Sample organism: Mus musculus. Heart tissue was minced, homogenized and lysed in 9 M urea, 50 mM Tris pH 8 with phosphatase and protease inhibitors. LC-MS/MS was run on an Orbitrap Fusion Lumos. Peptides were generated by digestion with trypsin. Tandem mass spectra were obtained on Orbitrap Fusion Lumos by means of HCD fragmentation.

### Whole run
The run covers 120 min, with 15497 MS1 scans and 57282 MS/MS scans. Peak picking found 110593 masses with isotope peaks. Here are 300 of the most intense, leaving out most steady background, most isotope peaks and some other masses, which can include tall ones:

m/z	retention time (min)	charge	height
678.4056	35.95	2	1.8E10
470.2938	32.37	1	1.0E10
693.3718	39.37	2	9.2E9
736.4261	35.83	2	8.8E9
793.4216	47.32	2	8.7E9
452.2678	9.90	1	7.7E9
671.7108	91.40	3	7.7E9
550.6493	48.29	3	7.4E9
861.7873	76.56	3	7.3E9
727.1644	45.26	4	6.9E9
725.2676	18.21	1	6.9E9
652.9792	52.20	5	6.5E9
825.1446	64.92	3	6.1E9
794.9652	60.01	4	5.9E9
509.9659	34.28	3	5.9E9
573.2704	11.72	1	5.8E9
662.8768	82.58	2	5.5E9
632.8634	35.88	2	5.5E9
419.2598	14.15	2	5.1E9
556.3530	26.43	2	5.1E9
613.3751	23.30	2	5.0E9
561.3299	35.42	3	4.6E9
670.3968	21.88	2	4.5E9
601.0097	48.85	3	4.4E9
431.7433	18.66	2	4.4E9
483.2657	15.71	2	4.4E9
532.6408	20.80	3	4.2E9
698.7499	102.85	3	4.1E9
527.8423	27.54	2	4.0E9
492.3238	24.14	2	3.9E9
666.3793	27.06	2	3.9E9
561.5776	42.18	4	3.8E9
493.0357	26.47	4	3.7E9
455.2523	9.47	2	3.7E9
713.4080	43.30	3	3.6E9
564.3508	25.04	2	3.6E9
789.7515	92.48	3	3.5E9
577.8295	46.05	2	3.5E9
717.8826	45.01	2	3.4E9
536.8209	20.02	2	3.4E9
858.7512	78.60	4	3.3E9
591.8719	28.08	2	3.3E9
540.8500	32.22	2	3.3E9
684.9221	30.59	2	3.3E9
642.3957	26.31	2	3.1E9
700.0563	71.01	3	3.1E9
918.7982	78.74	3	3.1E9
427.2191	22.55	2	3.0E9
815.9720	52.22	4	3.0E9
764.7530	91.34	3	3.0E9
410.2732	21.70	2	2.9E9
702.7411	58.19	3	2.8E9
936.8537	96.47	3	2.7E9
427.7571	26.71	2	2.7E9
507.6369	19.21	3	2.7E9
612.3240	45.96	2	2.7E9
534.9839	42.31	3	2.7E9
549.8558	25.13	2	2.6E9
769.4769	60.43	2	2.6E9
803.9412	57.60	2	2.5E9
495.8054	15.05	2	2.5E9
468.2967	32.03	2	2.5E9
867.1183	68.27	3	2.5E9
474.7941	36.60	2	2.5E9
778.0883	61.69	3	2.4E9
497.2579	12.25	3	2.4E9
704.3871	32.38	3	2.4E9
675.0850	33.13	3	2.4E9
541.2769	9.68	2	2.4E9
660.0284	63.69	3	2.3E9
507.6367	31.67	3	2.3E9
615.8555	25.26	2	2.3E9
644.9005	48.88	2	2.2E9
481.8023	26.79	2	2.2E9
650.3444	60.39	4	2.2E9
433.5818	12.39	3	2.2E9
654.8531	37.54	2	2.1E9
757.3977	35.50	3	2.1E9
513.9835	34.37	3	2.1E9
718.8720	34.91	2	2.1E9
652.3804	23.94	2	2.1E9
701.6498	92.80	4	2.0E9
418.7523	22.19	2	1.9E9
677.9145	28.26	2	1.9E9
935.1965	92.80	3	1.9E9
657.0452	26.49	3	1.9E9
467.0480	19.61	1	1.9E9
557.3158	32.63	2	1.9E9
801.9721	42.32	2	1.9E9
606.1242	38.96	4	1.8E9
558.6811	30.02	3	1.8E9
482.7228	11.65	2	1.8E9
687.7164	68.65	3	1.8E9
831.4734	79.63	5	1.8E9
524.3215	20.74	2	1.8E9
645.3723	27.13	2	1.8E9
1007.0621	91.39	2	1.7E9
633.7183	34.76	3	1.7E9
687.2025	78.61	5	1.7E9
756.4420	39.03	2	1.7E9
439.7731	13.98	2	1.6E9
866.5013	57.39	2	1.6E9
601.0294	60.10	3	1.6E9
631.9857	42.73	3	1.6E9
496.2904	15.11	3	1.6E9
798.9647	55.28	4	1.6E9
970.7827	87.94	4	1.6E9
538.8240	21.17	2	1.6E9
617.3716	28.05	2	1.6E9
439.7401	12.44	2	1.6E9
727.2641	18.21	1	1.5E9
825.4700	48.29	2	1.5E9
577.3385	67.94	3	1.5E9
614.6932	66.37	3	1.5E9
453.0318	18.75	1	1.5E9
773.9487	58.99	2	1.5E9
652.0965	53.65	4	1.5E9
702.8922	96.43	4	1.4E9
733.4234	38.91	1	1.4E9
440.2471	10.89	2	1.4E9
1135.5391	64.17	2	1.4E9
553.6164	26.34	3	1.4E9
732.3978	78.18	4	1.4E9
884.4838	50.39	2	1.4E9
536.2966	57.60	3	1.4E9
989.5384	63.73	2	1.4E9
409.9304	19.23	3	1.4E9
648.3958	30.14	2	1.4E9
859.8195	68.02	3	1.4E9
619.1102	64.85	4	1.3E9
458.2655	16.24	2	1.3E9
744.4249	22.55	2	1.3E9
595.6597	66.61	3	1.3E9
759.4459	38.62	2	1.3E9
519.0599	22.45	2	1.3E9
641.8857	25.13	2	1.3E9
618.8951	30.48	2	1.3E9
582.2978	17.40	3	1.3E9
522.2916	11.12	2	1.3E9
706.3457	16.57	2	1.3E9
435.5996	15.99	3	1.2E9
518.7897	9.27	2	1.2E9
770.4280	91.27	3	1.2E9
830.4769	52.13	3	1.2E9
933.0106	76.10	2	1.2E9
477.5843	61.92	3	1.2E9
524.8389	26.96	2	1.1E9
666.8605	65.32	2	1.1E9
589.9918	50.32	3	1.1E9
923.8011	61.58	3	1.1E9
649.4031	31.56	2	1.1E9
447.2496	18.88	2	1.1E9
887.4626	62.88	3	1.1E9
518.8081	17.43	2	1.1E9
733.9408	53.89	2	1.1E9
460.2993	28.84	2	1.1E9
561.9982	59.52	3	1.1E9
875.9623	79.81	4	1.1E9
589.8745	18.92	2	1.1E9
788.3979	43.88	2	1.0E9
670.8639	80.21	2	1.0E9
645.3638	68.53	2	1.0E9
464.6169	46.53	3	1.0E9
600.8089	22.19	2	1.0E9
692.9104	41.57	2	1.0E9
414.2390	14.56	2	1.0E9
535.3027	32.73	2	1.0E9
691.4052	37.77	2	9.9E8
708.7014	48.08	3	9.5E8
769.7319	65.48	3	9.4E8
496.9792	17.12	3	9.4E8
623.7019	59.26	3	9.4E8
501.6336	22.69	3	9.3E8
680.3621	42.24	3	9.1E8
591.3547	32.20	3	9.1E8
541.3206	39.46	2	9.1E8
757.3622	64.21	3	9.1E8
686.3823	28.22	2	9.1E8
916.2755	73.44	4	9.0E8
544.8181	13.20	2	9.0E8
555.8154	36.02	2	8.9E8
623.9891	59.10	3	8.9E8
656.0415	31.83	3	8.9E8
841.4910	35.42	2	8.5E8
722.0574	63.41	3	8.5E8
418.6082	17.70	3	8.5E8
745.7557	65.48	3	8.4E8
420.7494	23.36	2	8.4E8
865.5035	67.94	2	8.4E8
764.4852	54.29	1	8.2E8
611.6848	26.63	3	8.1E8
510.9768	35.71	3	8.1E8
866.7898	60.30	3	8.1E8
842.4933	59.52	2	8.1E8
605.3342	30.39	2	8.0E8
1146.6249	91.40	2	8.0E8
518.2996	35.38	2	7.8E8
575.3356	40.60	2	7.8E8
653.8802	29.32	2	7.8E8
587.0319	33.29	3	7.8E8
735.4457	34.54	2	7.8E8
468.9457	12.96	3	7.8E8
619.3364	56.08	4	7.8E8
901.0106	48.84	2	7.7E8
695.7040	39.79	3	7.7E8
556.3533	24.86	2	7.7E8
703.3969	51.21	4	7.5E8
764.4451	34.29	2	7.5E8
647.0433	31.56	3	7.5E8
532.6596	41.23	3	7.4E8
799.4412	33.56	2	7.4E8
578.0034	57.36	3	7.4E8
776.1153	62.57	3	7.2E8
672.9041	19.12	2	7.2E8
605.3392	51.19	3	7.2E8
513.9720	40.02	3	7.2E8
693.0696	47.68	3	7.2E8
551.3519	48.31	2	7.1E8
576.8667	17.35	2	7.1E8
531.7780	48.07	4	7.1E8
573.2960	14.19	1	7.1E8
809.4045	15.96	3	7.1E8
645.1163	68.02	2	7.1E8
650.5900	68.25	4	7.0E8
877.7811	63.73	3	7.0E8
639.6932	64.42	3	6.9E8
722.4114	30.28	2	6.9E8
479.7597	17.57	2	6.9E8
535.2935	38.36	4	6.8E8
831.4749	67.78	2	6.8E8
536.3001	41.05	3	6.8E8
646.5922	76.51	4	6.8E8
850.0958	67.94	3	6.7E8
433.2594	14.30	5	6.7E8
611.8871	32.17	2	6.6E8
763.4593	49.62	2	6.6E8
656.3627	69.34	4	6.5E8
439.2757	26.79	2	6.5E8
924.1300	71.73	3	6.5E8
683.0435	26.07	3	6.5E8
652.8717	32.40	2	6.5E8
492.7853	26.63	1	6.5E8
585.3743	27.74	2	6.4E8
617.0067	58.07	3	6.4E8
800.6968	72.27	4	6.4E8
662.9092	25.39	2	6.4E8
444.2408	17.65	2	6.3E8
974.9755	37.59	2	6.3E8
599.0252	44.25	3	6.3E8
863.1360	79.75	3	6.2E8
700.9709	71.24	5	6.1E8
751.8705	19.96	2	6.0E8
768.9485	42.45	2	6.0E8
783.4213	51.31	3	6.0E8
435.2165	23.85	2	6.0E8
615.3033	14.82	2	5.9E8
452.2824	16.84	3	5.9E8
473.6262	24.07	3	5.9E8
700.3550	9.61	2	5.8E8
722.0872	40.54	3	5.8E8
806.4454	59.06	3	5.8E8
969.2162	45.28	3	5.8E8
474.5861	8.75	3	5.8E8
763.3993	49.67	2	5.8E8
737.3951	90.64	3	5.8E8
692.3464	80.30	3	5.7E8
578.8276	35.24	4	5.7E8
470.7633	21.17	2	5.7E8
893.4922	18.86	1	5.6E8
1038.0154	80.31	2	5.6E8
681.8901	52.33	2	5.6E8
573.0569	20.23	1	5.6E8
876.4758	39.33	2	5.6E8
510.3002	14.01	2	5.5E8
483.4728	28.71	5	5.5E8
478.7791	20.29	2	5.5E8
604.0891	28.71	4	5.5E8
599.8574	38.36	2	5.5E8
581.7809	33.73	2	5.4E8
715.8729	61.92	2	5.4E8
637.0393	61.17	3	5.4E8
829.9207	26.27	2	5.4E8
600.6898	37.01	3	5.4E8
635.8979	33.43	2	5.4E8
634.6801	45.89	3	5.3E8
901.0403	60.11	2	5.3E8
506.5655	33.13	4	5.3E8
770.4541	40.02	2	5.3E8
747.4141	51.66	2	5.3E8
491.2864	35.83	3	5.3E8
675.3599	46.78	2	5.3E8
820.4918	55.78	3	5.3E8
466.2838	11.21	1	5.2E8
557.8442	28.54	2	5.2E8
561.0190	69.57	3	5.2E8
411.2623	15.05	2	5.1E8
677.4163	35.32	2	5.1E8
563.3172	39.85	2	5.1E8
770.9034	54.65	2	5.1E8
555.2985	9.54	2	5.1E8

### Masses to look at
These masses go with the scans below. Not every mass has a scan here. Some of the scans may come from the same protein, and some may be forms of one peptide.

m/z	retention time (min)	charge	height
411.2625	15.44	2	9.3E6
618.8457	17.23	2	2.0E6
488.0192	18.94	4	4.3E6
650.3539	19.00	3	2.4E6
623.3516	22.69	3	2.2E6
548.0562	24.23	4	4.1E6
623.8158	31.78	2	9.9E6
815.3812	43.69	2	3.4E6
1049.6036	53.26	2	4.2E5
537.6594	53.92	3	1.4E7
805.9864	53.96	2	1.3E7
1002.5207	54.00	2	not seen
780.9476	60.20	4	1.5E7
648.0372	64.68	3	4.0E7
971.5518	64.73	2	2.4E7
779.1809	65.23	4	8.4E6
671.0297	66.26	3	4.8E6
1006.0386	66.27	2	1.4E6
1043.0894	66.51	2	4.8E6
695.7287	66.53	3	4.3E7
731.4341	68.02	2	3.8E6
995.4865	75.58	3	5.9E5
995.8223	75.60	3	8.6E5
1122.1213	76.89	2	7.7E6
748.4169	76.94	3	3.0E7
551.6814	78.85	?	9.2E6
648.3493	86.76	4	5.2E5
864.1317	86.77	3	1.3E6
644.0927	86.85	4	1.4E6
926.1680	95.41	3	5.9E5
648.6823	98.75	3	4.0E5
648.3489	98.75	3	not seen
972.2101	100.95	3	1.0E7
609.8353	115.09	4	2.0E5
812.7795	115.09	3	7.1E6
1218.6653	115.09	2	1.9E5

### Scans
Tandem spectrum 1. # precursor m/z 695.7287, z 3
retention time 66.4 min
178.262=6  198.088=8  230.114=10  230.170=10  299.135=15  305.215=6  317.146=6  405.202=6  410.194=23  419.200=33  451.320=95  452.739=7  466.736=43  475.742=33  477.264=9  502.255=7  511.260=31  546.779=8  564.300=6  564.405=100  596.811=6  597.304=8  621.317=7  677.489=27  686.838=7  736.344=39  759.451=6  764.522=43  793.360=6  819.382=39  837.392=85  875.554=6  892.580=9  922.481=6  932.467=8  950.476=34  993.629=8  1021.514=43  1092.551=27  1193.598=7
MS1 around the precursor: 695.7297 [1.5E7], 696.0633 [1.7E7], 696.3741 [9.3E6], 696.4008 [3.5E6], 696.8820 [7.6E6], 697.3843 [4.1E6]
Candidate: [TMTpro]-GDSGDTLAATQSLLK[TMTpro]
Confidence: near certain
Source protein: Spectrin alpha chain, erythrocytic 1 (Spta1, P08032)
Peak annotations:
230.114 → internal-TQ
299.135 → internal-TQS-H2O
305.215 → whole tag
317.146 → internal-TQS
451.320 → y1
477.264 → b2
564.300 → b3
564.405 → y2
621.317 → b4
677.489 → y3
736.344 → b5
764.522 → y4
819.382 → b6-H2O
837.392 → b6
875.554 → y5-NH3
892.580 → y5
922.481 → a7
932.467 → b7-H2O
950.476 → b7
993.629 → y6
1021.514 → b8
1092.551 → b9
1193.598 → b10

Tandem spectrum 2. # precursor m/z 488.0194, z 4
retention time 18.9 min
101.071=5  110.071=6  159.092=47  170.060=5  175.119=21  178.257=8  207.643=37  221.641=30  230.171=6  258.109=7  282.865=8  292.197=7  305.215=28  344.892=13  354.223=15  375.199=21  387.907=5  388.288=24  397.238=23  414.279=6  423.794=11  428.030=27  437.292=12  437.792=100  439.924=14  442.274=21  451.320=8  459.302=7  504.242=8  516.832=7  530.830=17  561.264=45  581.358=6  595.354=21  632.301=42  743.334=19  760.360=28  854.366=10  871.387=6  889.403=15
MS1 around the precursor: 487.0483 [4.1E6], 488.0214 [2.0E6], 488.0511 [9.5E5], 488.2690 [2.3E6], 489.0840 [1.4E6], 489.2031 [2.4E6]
Candidate: [TMTpro]-HK[TMTpro]WEQAGEAER
Confidence: near certain
Source protein: H-2 class I histocompatibility antigen, K-B alpha chain (H2-K1, P01901)
Peak annotations:
101.071 → Imm-Q
110.071 → Imm-H
159.092 → Imm-W
175.119 → y1
221.641 → b1²⁺
258.109 → internal-EQ
292.197 → b2³⁺
305.215 → whole tag
354.223 → b3³⁺
375.199 → y3
397.238 → b4³⁺
414.279 → a1
437.792 → b2²⁺
439.924 → b5³⁺
442.274 → b1
504.242 → y4
530.830 → b3²⁺
561.264 → y5
595.354 → b4²⁺
632.301 → y6
743.334 → y7-NH3
760.360 → y7
871.387 → y8-H2O
889.403 → y8

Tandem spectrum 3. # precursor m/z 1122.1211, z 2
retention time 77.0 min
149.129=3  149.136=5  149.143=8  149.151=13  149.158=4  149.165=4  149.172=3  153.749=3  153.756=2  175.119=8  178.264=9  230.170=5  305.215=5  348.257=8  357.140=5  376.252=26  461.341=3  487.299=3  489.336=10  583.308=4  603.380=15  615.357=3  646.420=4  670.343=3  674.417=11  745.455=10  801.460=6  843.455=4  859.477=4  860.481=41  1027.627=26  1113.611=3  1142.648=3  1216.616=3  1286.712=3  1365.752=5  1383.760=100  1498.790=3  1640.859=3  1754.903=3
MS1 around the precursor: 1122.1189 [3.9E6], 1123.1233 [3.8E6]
Candidate: [TMTpro]-ALNAADPGSDLLSVQALQR
Confidence: near certain
Source protein: Spectrin alpha chain, erythrocytic 1 (Spta1, P08032)
Peak annotations:
175.119 → y1
305.215 → whole tag
348.257 → a1
357.140 → internal-DPGS
376.252 → b1
461.341 → a2
487.299 → y4
489.336 → b2
583.308 → internal-PGSDLL
603.380 → b3
615.357 → y5
646.420 → a4
674.417 → b4
745.455 → b5
801.460 → y7
843.455 → b6-NH3
860.481 → b6
1027.627 → y9
1113.611 → precursor-NH3²⁺
1142.648 → y10
1216.616 → b10
1286.712 → y12
1365.752 → y13-H2O
1383.760 → y13
1498.790 → y14
1640.859 → y16
1754.903 → y17

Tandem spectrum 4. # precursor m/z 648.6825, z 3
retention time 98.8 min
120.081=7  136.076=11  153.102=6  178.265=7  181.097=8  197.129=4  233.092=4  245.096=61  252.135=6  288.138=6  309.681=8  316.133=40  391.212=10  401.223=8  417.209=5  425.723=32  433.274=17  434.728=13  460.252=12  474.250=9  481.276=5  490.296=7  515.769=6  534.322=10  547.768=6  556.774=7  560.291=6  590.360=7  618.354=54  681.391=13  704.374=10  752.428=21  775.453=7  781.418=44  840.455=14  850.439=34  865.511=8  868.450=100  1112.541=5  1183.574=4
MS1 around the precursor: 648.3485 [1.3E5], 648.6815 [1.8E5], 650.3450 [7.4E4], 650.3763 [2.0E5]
Candidate: [TMTpro]-DLIEFGM[Oxidation]IPEFVGR via the M+1 peak
Confidence: toss-up
Source protein: ATP-dependent clpX-like chaperone, mitochondrial (Clpx, Q9JHS4), if the peptide is right
Peak annotations:
120.081 → Imm-F
704.374 → y6
775.453 → b4

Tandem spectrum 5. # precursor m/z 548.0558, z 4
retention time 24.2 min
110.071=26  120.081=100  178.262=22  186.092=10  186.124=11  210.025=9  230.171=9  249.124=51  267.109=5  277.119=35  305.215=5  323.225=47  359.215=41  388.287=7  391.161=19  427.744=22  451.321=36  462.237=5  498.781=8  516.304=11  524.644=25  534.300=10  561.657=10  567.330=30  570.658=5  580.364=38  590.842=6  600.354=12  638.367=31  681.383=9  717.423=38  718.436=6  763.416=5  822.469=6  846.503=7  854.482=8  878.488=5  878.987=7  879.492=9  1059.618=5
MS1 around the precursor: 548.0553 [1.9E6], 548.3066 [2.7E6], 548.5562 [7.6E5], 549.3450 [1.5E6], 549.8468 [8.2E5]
Candidate: [TMTpro]-FENVQSLAAAHHEK[TMTpro]
Confidence: near certain
Source protein: Spectrin alpha chain, erythrocytic 1 (Spta1, P08032)
Peak annotations:
110.071 → Imm-H
120.081 → Imm-F
267.109 → internal-HE
305.215 → whole tag
359.215 → y3²⁺
427.744 → y4²⁺
451.321 → y1
498.781 → y6²⁺
534.300 → y7²⁺
580.364 → y2
590.842 → y8²⁺
717.423 → y3
854.482 → y4

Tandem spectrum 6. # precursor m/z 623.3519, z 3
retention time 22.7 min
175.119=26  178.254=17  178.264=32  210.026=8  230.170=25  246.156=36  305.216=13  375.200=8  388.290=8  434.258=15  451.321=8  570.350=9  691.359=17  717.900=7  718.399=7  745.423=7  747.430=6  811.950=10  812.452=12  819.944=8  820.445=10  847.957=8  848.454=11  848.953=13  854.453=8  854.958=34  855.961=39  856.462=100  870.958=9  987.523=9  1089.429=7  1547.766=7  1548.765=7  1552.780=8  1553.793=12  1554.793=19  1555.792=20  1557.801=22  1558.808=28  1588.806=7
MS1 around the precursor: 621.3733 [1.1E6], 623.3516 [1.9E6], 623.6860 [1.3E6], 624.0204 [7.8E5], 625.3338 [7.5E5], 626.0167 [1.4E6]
Candidate: [TMTpro]-EQELQK[TMTpro]EEAR
Confidence: near certain
Source protein: Spectrin alpha chain, erythrocytic 1 (Spta1, P08032)
Peak annotations:
175.119 → y1
246.156 → y2
305.216 → whole tag
375.200 → y3
434.258 → b1
691.359 → b3
717.900 → y9²⁺
718.399 → y9²⁺ 13C
747.430 → b7²⁺
811.950 → b8²⁺
812.452 → b8²⁺ 13C

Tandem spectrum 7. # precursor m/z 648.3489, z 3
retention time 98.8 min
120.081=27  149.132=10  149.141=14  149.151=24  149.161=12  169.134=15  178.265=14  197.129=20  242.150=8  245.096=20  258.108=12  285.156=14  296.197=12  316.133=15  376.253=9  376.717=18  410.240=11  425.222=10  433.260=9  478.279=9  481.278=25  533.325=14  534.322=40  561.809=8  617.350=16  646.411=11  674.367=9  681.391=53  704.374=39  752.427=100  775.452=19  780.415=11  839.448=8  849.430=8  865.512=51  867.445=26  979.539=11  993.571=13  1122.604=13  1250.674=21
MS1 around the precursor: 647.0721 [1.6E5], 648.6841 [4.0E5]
Candidate: [TMTpro]-DLIEFGM[Oxidation]IPEFVGR
Confidence: very likely
Source protein: ATP-dependent clpX-like chaperone, mitochondrial (Clpx, Q9JHS4)
Peak annotations:
120.081 → Imm-F
478.279 → y4
533.325 → b2
646.411 → b3
704.374 → y6
775.452 → b4
979.539 → b6

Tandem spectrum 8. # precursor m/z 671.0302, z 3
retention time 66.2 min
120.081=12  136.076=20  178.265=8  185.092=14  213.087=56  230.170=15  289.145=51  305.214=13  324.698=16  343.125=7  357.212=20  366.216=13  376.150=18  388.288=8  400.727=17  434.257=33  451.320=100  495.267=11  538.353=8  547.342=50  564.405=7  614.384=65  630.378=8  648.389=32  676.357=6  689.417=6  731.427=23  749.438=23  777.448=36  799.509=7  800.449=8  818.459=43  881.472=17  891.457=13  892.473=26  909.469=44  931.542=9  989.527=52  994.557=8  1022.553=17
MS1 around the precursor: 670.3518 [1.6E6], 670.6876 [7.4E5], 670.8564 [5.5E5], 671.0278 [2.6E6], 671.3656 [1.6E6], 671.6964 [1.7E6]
Candidate: [TMTpro]-EITTC[Carbamidomethyl]LPDYYK[TMTpro]
Confidence: near certain
Source protein: Probable leucine--tRNA ligase, mitochondrial (Lars2, Q8VDC0)
Peak annotations:
136.076 → Imm-Y
185.092 → internal-PD-CO
213.087 → internal-PD
305.214 → whole tag
376.150 → internal-PDY
434.257 → b1
451.320 → y1
495.267 → y5²⁺
547.342 → b2
614.384 → y2
630.378 → b3-H2O
648.389 → b3
731.427 → b4-H2O
749.438 → b4
777.448 → y3
881.472 → a5
891.457 → b5-H2O
892.473 → y4
909.469 → b5
989.527 → y5
994.557 → a6
1022.553 → b6

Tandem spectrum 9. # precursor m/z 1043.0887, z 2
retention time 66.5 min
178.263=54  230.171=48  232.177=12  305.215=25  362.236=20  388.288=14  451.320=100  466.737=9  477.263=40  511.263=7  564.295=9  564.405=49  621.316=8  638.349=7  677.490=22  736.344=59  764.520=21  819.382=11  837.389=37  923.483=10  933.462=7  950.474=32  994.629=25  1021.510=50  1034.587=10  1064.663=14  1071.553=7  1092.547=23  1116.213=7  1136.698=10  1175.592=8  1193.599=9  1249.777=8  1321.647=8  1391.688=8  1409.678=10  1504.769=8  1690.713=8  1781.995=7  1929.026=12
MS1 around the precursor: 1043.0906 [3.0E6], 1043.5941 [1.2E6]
The same neutral mass as scan 1, in a different charge state and at about the same time. The peaks in common include scan 1's b7, b8, b9, b10, y1, y2, y3 and y4.
Candidate: [TMTpro]-GDSGDTLAATQSLLK[TMTpro]
Confidence: near certain
Source protein: Spectrin alpha chain, erythrocytic 1 (Spta1, P08032)
Peak annotations:
305.215 → whole tag
362.236 → b1
451.320 → y1
477.263 → b2
564.295 → b3
564.405 → y2
621.316 → b4
677.490 → y3
736.344 → b5
764.520 → y4
819.382 → b6-H2O
837.389 → b6
950.474 → b7
1021.510 → b8
1064.663 → y7
1092.547 → b9
1175.592 → b10-H2O
1193.599 → b10
1321.647 → b11

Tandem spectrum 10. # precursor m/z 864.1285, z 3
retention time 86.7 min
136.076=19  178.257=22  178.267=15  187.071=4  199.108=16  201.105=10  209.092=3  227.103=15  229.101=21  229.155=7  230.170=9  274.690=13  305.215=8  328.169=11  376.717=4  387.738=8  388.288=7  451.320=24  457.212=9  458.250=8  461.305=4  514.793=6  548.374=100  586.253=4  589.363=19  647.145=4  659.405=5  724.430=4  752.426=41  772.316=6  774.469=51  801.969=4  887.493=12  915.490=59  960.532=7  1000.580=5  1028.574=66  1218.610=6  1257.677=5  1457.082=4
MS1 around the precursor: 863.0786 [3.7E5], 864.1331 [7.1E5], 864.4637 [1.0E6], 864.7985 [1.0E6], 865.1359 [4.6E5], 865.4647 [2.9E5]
Candidate: [TMTpro]-GLNYYLPM[Oxidation]VEEGEPEPK[TMTpro] via the M+1 peak
Confidence: likely
Other contenders: [TMTpro]-GLNYYLP[Oxidation]MVEEGEPEPK[TMTpro] via the M+1 peak - long shot
Same sequence; the site is what is uncertain.
Source protein: Spectrin alpha chain, erythrocytic 1 (Spta1, P08032)
Peak annotations for the first candidate:
136.076 → Imm-Y
187.071 → internal-EG
199.108 → internal-EP-CO
209.092 → internal-EP-H2O
227.103 → internal-EP
274.690 → y2²⁺
305.215 → whole tag
387.738 → y4²⁺
451.320 → y1
548.374 → y2
589.363 → b3
659.405 → y3-H2O
724.430 → a4
752.426 → b4
774.469 → y4
887.493 → a5
915.490 → b5
960.532 → y6
1000.580 → a6
1028.574 → b6
1218.610 → y8

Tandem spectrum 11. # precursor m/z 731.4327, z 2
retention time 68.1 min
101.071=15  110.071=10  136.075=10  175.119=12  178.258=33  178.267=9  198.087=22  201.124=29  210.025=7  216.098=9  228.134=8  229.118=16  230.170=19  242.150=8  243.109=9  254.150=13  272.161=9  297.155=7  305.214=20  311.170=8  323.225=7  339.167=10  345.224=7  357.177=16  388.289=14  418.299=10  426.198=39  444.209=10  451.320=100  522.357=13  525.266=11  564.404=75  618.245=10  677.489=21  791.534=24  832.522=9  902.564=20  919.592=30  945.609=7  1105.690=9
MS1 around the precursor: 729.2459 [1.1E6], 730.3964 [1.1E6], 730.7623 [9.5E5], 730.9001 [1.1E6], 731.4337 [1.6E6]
Candidate: DLQSVQNLLK[TMTpro]
Confidence: near certain
Source protein: Spectrin alpha chain, erythrocytic 1 (Spta1, P08032)
Peak annotations:
101.071 → Imm-Q
198.087 → internal-QS-H2O
201.124 → a2
216.098 → internal-QS
228.134 → internal-VQ
229.118 → b2
242.150 → internal-LQ
243.109 → internal-QN
305.214 → whole tag
339.167 → b3-H2O
357.177 → b3
426.198 → b4-H2O
444.209 → b4
451.320 → y1
525.266 → b5-H2O
564.404 → y2
677.489 → y3
791.534 → y4
902.564 → y5-NH3
919.592 → y5
1105.690 → y7

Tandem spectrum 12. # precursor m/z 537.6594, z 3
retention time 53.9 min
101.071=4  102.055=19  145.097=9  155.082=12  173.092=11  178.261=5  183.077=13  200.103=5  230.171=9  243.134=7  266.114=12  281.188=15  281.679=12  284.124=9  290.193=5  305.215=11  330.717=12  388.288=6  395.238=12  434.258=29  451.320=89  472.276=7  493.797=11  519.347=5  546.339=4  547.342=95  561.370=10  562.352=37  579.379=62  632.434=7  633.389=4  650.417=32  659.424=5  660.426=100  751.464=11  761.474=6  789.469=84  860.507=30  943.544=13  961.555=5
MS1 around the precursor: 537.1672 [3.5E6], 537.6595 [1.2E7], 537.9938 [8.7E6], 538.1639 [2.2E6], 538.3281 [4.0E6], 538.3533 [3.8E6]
Candidate: [TMTpro]-ELLEATAQK[TMTpro]
Confidence: near certain
Source protein: Spectrin alpha chain, erythrocytic 1 (Spta1, P08032)
Peak annotations:
101.071 → Imm-Q
102.055 → Imm-E
145.097 → internal-AT-CO
155.082 → internal-AT-H2O
173.092 → internal-AT
200.103 → internal-AQ
243.134 → internal-LE
281.679 → y2-NH3²⁺
290.193 → y2²⁺
305.215 → whole tag
434.258 → b1
451.320 → y1
519.347 → a2
547.342 → b2
561.370 → y2-H2O
562.352 → y2-NH3
579.379 → y2
632.434 → a3
633.389 → y3-NH3
650.417 → y3
660.426 → b3
751.464 → y4
761.474 → a4
789.469 → b4
860.507 → b5
943.544 → b6-H2O
961.555 → b6

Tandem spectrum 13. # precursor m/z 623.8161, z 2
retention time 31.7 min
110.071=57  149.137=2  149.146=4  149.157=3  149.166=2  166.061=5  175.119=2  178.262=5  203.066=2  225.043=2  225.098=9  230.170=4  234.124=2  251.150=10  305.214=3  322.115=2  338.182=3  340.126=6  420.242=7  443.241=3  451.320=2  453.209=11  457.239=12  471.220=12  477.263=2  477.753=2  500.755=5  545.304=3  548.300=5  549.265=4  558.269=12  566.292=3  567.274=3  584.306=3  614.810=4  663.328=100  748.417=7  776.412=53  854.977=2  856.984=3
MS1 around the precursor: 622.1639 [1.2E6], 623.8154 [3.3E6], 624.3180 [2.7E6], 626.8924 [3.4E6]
Candidate: [TMTpro]-DGADIHSDL
Confidence: near certain
Source protein: DnaJ homolog subfamily A member 3, mitochondrial (Dnaja3, Q99M87)
Peak annotations:
110.071 → Imm-H
203.066 → internal-SD
225.098 → internal-HS
251.150 → internal-IH
305.214 → whole tag
322.115 → internal-HSD-H2O
338.182 → internal-IHS
340.126 → internal-HSD
420.242 → b1
453.209 → y4-H2O
457.239 → b6²⁺
471.220 → y4
477.263 → b2
500.755 → b7²⁺
548.300 → b3
549.265 → b8-H2O²⁺
558.269 → b8²⁺
566.292 → y5-H2O
584.306 → y5
614.810 → precursor-H2O²⁺
663.328 → b4
748.417 → a5
776.412 → b5

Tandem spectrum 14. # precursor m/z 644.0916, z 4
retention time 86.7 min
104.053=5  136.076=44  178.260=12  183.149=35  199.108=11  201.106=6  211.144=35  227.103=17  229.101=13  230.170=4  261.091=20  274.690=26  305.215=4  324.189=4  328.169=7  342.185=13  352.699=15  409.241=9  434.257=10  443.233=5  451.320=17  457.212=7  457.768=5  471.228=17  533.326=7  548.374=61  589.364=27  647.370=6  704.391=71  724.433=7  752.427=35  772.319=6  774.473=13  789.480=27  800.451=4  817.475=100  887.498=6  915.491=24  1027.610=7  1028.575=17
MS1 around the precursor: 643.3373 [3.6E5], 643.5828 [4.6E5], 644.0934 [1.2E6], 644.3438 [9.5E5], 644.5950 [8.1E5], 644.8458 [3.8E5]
Candidate: [TMTpro]-GLNYYLPMVEEGEPEPK[TMTpro]
Confidence: very likely
Source protein: Spectrin alpha chain, erythrocytic 1 (Spta1, P08032)
Peak annotations:
104.053 → Imm-M
136.076 → Imm-Y
274.690 → y2²⁺
305.215 → whole tag
328.169 → internal-PMV
342.185 → internal-LPM
451.320 → y1
457.212 → internal-PMVE
548.374 → y2
589.364 → b3
724.433 → a4
752.427 → b4
774.473 → y4
887.498 → a5
915.491 → b5
1028.575 → b6

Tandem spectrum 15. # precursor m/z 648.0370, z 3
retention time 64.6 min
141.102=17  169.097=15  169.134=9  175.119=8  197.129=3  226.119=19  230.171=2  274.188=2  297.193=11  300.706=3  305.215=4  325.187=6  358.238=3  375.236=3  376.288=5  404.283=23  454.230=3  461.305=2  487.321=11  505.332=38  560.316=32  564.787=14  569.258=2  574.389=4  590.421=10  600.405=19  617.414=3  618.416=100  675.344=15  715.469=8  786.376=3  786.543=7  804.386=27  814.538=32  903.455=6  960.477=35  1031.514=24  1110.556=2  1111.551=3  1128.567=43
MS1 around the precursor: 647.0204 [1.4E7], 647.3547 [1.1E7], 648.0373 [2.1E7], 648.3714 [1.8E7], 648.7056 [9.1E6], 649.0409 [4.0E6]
Candidate: [TMTpro]-VTIPVPAGVEDGQTVR
Confidence: near certain
Source protein: DnaJ homolog subfamily A member 3, mitochondrial (Dnaja3, Q99M87)
Peak annotations:
141.102 → internal-PA-CO
169.097 → internal-PA
169.134 → internal-PV-CO
175.119 → y1
197.129 → internal-PV
226.119 → internal-PAG
274.188 → y2
305.215 → whole tag
325.187 → internal-VPAG
375.236 → y3
376.288 → a1
404.283 → b1
454.230 → internal-PAGVE
487.321 → b2-H2O
505.332 → b2
560.316 → y5
564.787 → y11²⁺
569.258 → internal-PAGVED
590.421 → a3
600.405 → b3-H2O
618.416 → b3
675.344 → y6
715.469 → b4
786.376 → y7-H2O
786.543 → a5
804.386 → y7
814.538 → b5
903.455 → y8
960.477 → y9
1031.514 → y10
1110.556 → y11-H2O
1111.551 → y11-H2O 13C
1128.567 → y11

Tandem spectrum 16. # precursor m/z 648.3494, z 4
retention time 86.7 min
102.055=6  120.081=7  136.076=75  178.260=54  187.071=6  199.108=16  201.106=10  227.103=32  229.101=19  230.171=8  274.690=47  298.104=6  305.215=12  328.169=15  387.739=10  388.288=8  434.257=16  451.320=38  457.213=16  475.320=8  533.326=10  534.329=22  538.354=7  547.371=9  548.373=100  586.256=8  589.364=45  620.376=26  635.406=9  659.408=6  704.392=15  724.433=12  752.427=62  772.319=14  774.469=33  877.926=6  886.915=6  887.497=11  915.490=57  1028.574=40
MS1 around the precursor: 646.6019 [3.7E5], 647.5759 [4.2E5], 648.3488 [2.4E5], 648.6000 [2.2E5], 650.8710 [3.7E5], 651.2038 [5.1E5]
Candidate: [TMTpro]-GLNYYLPM[Oxidation]VEEGEPEPK[TMTpro] via the M+1 peak
Confidence: likely
Other contenders: [TMTpro]-GLNYYLP[Oxidation]MVEEGEPEPK[TMTpro] via the M+1 peak - long shot
Same sequence; the site is what is uncertain.
Source protein: Spectrin alpha chain, erythrocytic 1 (Spta1, P08032)
Peak annotations for the first candidate:
102.055 → Imm-E
136.076 → Imm-Y
187.071 → internal-EG
199.108 → internal-EP-CO
227.103 → internal-EP
274.690 → y2²⁺
305.215 → whole tag
387.739 → y4²⁺
451.320 → y1
475.320 → b2
548.373 → y2
589.364 → b3
659.408 → y3-H2O
724.433 → a4
752.427 → b4
774.469 → y4
887.497 → a5
915.490 → b5
1028.574 → b6

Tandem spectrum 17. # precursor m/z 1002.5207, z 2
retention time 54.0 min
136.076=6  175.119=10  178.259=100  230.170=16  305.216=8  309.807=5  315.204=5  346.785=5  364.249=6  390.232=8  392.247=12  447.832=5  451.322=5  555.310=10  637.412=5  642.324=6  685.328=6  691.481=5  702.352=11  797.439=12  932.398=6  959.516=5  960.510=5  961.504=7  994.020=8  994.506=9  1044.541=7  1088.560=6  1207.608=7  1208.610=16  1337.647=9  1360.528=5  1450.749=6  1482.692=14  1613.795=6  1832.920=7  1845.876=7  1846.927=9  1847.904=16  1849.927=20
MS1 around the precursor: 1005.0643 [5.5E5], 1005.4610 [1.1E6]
Candidate: [TMTpro]-SYIEYQLTPTNTNR
Confidence: near certain
Source protein: Sorting nexin-9 (Snx9, Q91VH2)
Peak annotations:
136.076 → Imm-Y
175.119 → y1
305.216 → whole tag
364.249 → a1
392.247 → b1
555.310 → b2
685.328 → y6-NH3
702.352 → y6
797.439 → b4
960.510 → b5
1044.541 → y9
1088.560 → b6
1207.608 → y10

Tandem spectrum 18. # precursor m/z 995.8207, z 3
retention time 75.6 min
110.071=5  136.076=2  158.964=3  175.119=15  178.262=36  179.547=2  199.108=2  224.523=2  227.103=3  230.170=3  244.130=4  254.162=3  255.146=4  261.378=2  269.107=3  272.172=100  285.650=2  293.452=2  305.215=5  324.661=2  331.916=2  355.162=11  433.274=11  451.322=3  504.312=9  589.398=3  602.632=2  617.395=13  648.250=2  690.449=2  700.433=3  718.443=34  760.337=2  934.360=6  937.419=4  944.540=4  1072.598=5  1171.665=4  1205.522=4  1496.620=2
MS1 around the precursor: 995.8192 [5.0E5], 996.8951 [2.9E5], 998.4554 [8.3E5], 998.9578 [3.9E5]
Candidate: [TMTpro]-QALTPEQVSFC[Carbamidomethyl]TIHMQQYMDPR via the M+1 peak
Confidence: near certain
Source protein: Spectrin alpha chain, erythrocytic 1 (Spta1, P08032)
Peak annotations:
110.071 → Imm-H
136.076 → Imm-Y
175.119 → y1
199.108 → internal-TP
227.103 → internal-PE
254.162 → y2-H2O
255.146 → y2-NH3
269.107 → internal-HM
272.172 → y2
305.215 → whole tag
355.162 → internal-PEQ
433.274 → b1
504.312 → b2
589.398 → a3
617.395 → b3
690.449 → a4
700.433 → b4-H2O
718.443 → b4
937.419 → y7
944.540 → b6
1072.598 → b7
1171.665 → b8
1205.522 → y9

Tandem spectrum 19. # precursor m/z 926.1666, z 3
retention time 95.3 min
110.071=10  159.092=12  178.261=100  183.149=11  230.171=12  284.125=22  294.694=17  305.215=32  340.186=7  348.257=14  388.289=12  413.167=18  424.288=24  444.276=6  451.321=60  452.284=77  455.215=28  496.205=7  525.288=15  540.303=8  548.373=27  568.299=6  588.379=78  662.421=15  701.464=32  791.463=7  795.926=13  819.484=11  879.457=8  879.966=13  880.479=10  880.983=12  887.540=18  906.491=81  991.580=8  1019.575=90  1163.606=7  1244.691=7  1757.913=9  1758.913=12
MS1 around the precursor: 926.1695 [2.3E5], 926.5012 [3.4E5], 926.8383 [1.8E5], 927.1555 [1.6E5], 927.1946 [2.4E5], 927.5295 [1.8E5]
Candidate: [TMTpro]-FPLEDIPADETSAAQWLHK[TMTpro]
Confidence: near certain
Source protein: 1-acyl-sn-glycerol-3-phosphate acyltransferase gamma (Agpat3, Q9D517)
Peak annotations:
110.071 → Imm-H
159.092 → Imm-W
284.125 → internal-PAD
294.694 → y2²⁺
305.215 → whole tag
340.186 → internal-PLE
413.167 → internal-PADE
424.288 → a1
444.276 → y4²⁺
451.321 → y1
452.284 → b1
455.215 → internal-PLED
568.299 → internal-PLEDI
588.379 → y2
662.421 → b3
701.464 → y3
791.463 → b4
879.457 → y13²⁺
879.966 → y13²⁺ 13C
887.540 → y4
906.491 → b5
991.580 → a6
1019.575 → b6
1757.913 → y13
1758.913 → y13 13C

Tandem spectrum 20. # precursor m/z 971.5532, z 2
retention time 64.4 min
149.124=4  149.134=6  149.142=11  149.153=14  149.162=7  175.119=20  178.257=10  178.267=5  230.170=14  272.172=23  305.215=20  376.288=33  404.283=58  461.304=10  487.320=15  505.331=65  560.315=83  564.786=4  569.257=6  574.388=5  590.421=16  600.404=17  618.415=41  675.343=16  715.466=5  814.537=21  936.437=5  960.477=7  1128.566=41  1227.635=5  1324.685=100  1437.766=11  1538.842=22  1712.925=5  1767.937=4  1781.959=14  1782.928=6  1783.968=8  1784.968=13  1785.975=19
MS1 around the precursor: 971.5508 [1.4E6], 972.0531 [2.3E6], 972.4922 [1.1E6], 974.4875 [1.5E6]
The same neutral mass as scan 15, in a different charge state and at about the same time. Shared peaks include that scan's b4, b5, y1, y5, y6, y9, y11 and y11²⁺.
Candidate: [TMTpro]-VTIPVPAGVEDGQTVR
Confidence: near certain
Source protein: DnaJ homolog subfamily A member 3, mitochondrial (Dnaja3, Q99M87)
Peak annotations:
175.119 → y1
305.215 → whole tag
376.288 → a1
404.283 → b1
487.320 → b2-H2O
505.331 → b2
560.315 → y5
564.786 → y11²⁺
569.257 → internal-PAGVED
590.421 → a3
600.404 → b3-H2O
618.415 → b3
675.343 → y6
715.466 → b4
814.537 → b5
960.477 → y9
1128.566 → y11
1227.635 → y12
1324.685 → y13
1437.766 → y14

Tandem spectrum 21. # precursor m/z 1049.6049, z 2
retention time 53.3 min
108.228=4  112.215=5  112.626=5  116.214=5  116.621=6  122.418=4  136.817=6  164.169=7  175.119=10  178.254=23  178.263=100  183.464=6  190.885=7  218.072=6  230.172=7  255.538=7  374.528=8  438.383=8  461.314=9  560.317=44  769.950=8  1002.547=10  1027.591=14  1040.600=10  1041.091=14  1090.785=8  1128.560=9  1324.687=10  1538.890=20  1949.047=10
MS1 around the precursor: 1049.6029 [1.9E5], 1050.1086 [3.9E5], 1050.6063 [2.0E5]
Relative to scan 20, this peptide measures about 156.10 Da heavier. The peaks in common include that scan's y1, y5, y11 and y13.
Candidate: [TMTpro]-RVTIPVPAGVEDGQTVR
Confidence: very likely
Source protein: DnaJ homolog subfamily A member 3, mitochondrial (Dnaja3, Q99M87)
Peak annotations:
175.119 → y1
461.314 → b1
560.317 → y5
769.950 → b12²⁺
1040.600 → precursor-H2O²⁺
1041.091 → precursor-NH3²⁺
1128.560 → y11
1324.687 → y13
1538.890 → b12

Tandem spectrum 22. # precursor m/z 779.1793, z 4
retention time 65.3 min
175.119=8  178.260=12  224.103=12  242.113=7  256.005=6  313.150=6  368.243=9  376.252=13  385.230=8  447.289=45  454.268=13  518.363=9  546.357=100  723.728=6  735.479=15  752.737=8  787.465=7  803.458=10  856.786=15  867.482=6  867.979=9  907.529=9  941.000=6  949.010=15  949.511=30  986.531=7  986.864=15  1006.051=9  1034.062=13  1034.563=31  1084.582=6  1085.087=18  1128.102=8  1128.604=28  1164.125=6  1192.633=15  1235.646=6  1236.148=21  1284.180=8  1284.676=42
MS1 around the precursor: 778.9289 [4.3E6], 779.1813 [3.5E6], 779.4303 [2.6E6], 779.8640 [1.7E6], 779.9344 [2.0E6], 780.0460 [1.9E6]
Candidate: no reliable match

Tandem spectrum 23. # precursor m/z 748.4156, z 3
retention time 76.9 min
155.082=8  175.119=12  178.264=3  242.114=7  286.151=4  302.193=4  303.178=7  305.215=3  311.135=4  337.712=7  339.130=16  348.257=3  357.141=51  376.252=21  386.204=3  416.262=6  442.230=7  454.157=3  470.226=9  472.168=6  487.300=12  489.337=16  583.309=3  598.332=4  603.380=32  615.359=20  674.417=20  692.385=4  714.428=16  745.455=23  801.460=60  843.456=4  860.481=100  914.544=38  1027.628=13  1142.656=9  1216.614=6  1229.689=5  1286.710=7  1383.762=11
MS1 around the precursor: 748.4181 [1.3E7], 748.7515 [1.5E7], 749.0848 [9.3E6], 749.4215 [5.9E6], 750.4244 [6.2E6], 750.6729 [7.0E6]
The same neutral mass as scan 3, at another charge and at about the same time. Shared peaks include scan 3's y1, y4, y5, y7, y9, y10, y12 and y13.
Candidate: [TMTpro]-ALNAADPGSDLLSVQALQR
Confidence: near certain
Source protein: Spectrin alpha chain, erythrocytic 1 (Spta1, P08032)
Peak annotations:
155.082 → internal-PG
175.119 → y1
242.114 → internal-PGS
286.151 → y2-NH3
303.178 → y2
305.215 → whole tag
348.257 → a1
357.141 → internal-DPGS
376.252 → b1
386.204 → internal-SVQA
416.262 → y3
470.226 → internal-PGSDL
487.300 → y4
489.337 → b2
583.309 → internal-PGSDLL
598.332 → y5-NH3
603.380 → b3
615.359 → y5
674.417 → b4
692.385 → y13²⁺
714.428 → y6
745.455 → b5
801.460 → y7
843.456 → b6-NH3
860.481 → b6
914.544 → y8
1027.628 → y9
1142.656 → y10
1216.614 → b10
1229.689 → y11
1286.710 → y12
1383.762 → y13

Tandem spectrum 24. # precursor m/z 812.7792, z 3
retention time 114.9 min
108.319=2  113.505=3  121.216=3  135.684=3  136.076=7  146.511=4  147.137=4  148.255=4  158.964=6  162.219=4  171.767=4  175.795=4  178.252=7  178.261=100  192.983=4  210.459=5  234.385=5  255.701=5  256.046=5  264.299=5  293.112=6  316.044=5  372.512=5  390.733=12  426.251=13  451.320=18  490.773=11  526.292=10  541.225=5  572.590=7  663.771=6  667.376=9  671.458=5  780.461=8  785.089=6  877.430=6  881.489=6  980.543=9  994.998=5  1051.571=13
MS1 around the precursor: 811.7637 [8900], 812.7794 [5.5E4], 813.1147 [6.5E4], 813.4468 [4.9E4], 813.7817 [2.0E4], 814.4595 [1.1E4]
Candidate: [TMTpro]-FSQLAEAYEVLSDEVK[TMTpro]
Confidence: very likely
Source protein: DnaJ homolog subfamily A member 3, mitochondrial (Dnaja3, Q99M87)
Peak annotations:
136.076 → Imm-Y
451.320 → y1
667.376 → b3
780.461 → b4
881.489 → y5
980.543 → b6
1051.571 → b7

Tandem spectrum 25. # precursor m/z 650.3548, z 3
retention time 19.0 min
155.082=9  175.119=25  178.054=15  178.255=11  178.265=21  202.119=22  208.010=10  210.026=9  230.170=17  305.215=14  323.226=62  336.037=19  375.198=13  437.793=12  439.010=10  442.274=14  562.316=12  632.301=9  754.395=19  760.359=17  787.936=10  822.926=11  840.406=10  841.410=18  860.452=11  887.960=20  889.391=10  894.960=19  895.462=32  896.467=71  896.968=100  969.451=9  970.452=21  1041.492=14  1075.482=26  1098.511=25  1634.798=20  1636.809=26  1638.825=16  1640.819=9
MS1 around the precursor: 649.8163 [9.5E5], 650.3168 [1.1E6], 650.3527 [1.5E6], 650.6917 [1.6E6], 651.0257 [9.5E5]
The same neutral mass as scan 2, at another charge and at about the same time. Recurring here: that scan's b1, b2²⁺, y1, y3, y6 and y7.
Candidate: [TMTpro]-HK[TMTpro]WEQAGEAER
Confidence: near certain
Source protein: H-2 class I histocompatibility antigen, K-B alpha chain (H2-K1, P01901)
Peak annotations:
175.119 → y1
305.215 → whole tag
375.198 → y3
437.793 → b2²⁺
442.274 → b1
632.301 → y6
754.395 → y10²⁺
760.359 → y7
787.936 → b8²⁺
1075.482 → y9

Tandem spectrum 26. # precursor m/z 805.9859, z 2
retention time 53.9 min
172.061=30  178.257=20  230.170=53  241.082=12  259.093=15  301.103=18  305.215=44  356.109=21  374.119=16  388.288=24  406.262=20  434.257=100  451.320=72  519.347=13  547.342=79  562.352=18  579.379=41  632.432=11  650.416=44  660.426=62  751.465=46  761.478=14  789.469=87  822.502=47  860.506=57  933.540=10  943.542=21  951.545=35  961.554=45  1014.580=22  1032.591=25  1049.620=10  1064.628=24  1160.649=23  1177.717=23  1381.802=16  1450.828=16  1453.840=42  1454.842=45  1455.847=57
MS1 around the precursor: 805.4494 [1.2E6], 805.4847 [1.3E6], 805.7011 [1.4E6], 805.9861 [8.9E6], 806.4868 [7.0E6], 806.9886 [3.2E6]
Same neutral mass as scan 12, in a different charge state and at about the same time. Shared peaks include scan 12's b3, b4, b5, b6, y1, y2, y3 and y4.
Candidate: [TMTpro]-ELLEATAQK[TMTpro]
Confidence: near certain
Source protein: Spectrin alpha chain, erythrocytic 1 (Spta1, P08032)
Peak annotations:
305.215 → whole tag
406.262 → a1
434.257 → b1
451.320 → y1
519.347 → a2
547.342 → b2
562.352 → y2-NH3
579.379 → y2
632.432 → a3
650.416 → y3
660.426 → b3
751.465 → y4
761.478 → a4
789.469 → b4
822.502 → y5
860.506 → b5
933.540 → y6-H2O
943.542 → b6-H2O
951.545 → y6
961.554 → b6
1014.580 → b7-H2O
1032.591 → b7
1064.628 → y7
1160.649 → b8
1177.717 → y8

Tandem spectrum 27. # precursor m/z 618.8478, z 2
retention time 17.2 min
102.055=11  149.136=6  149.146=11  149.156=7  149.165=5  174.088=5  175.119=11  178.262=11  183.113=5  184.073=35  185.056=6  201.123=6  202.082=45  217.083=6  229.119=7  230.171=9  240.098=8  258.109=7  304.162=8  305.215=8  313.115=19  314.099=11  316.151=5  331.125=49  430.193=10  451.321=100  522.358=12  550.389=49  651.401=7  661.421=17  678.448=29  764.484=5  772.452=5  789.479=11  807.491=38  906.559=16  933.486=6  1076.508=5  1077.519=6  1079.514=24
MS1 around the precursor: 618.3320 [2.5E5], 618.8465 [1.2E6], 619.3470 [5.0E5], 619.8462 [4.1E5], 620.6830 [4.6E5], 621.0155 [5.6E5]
Candidate: NSEVEQVK[TMTpro]
Confidence: very likely
Source protein: Phosphatidylserine decarboxylase proenzyme, mitochondrial (Pisd, Q8BSF4)
Peak annotations:
102.055 → Imm-E
174.088 → a2
184.073 → b2-H2O
185.056 → b2-NH3
201.123 → internal-EV-CO
202.082 → b2
217.083 → internal-SE
229.119 → internal-EV
240.098 → internal-EQ-H2O
258.109 → internal-EQ
305.215 → whole tag
313.115 → b3-H2O
314.099 → b3-NH3
316.151 → internal-SEV
331.125 → b3
430.193 → b4
451.321 → y1
550.389 → y2
661.421 → y3-NH3
678.448 → y3
789.479 → y4-H2O
807.491 → y4
906.559 → y5

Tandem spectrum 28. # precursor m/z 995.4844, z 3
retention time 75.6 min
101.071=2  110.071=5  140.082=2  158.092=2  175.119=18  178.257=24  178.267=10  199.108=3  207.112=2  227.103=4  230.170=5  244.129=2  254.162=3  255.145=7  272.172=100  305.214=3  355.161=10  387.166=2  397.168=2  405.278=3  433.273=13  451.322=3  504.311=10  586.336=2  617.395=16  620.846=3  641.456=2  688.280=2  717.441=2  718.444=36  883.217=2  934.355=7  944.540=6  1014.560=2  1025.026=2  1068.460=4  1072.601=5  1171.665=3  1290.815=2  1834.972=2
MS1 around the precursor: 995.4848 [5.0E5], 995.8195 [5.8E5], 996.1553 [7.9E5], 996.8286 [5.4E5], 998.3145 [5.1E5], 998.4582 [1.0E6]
Candidate: [TMTpro]-QALTPEQVSFC[Carbamidomethyl]TIHMQQYMDPR
Confidence: very likely
Source protein: Spectrin alpha chain, erythrocytic 1 (Spta1, P08032)
Peak annotations:
101.071 → Imm-Q
110.071 → Imm-H
158.092 → y1-NH3
175.119 → y1
199.108 → internal-TP
227.103 → internal-PE
254.162 → y2-H2O
255.145 → y2-NH3
272.172 → y2
305.214 → whole tag
355.161 → internal-PEQ
397.168 → internal-HMQ
405.278 → a1
433.273 → b1
504.311 → b2
617.395 → b3
718.444 → b4
944.540 → b6
1068.460 → y8
1072.601 → b7
1171.665 → b8

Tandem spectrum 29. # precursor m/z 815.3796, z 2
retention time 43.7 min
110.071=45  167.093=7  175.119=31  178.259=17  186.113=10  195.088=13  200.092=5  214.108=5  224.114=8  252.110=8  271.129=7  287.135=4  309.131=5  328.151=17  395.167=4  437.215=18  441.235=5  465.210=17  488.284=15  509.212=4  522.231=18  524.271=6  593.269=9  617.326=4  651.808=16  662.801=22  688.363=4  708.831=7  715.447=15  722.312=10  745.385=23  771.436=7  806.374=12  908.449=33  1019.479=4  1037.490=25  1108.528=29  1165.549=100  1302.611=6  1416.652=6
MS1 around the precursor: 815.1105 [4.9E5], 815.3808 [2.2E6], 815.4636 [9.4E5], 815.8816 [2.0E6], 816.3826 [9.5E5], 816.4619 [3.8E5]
Candidate: unassigned

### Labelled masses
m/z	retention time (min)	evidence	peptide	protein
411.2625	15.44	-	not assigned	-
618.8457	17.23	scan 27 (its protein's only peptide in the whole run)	NSEVEQVK[TMTpro]	Pisd (rests on one peptide)
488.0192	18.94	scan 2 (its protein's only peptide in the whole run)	[TMTpro]-HK[TMTpro]WEQAGEAER	H2-K1 (rests on one peptide)
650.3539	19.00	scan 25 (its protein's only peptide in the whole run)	[TMTpro]-HK[TMTpro]WEQAGEAER	H2-K1 (rests on one peptide)
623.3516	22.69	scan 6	[TMTpro]-EQELQK[TMTpro]EEAR	Spta1
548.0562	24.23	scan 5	[TMTpro]-FENVQSLAAAHHEK[TMTpro]	Spta1
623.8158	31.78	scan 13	[TMTpro]-DGADIHSDL	Dnaja3
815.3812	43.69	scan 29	not assigned	-
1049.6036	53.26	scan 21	[TMTpro]-RVTIPVPAGVEDGQTVR	Dnaja3
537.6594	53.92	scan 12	[TMTpro]-ELLEATAQK[TMTpro]	Spta1
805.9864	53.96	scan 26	[TMTpro]-ELLEATAQK[TMTpro]	Spta1
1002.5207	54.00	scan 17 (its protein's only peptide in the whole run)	[TMTpro]-SYIEYQLTPTNTNR	Snx9 (rests on one peptide)
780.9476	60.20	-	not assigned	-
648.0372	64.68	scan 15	[TMTpro]-VTIPVPAGVEDGQTVR	Dnaja3
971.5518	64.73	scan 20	[TMTpro]-VTIPVPAGVEDGQTVR	Dnaja3
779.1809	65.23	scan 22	not assigned	-
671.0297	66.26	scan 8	[TMTpro]-EITTC[Carbamidomethyl]LPDYYK[TMTpro]	Lars2
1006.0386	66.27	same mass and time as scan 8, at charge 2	[TMTpro]-EITTC[Carbamidomethyl]LPDYYK[TMTpro]	Lars2
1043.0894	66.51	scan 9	[TMTpro]-GDSGDTLAATQSLLK[TMTpro]	Spta1
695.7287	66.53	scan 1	[TMTpro]-GDSGDTLAATQSLLK[TMTpro]	Spta1
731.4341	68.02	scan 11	DLQSVQNLLK[TMTpro]	Spta1
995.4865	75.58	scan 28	[TMTpro]-QALTPEQVSFC[Carbamidomethyl]TIHMQQYMDPR	Spta1
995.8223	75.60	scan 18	[TMTpro]-QALTPEQVSFC[Carbamidomethyl]TIHMQQYMDPR via the M+1 peak	Spta1
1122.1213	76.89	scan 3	[TMTpro]-ALNAADPGSDLLSVQALQR	Spta1
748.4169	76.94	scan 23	[TMTpro]-ALNAADPGSDLLSVQALQR	Spta1
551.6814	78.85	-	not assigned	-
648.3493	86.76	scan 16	[TMTpro]-GLNYYLPM[Oxidation]VEEGEPEPK[TMTpro] via the M+1 peak (site uncertain)	Spta1
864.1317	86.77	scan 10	[TMTpro]-GLNYYLPM[Oxidation]VEEGEPEPK[TMTpro] via the M+1 peak (site uncertain)	Spta1
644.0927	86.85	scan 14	[TMTpro]-GLNYYLPMVEEGEPEPK[TMTpro]	Spta1
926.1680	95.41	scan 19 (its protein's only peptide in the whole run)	[TMTpro]-FPLEDIPADETSAAQWLHK[TMTpro]	Agpat3 (rests on one peptide)
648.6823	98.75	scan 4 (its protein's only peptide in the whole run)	[TMTpro]-DLIEFGM[Oxidation]IPEFVGR via the M+1 peak (only a guess)	Clpx, if the peptide is right (rests on one peptide)
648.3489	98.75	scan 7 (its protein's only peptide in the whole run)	[TMTpro]-DLIEFGM[Oxidation]IPEFVGR	Clpx (rests on one peptide)
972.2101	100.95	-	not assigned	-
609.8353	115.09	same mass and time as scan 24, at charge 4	[TMTpro]-FSQLAEAYEVLSDEVK[TMTpro]	Dnaja3
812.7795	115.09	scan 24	[TMTpro]-FSQLAEAYEVLSDEVK[TMTpro]	Dnaja3
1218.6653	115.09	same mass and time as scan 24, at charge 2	[TMTpro]-FSQLAEAYEVLSDEVK[TMTpro]	Dnaja3

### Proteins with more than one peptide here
- Scans 1, 3, 5, 6, 9, 10, 11, 12, 14, 16, 18, 23, 26 and 28: 8 peptides of Spectrin alpha chain, erythrocytic 1 (Spta1, P08032). These scans cover residues 669-677, 1203-1221, 1693-1706, 1742-1751, 1843-1857, 2138-2147, 2298-2314 and 2374-2395 of its 2415 residues.
- Scans 13, 15, 20, 21 and 24: 4 peptides of DnaJ homolog subfamily A member 3, mitochondrial (Dnaja3, Q99M87). These scans cover residues 135-150, 303-319 and 342-350 of its 480 residues.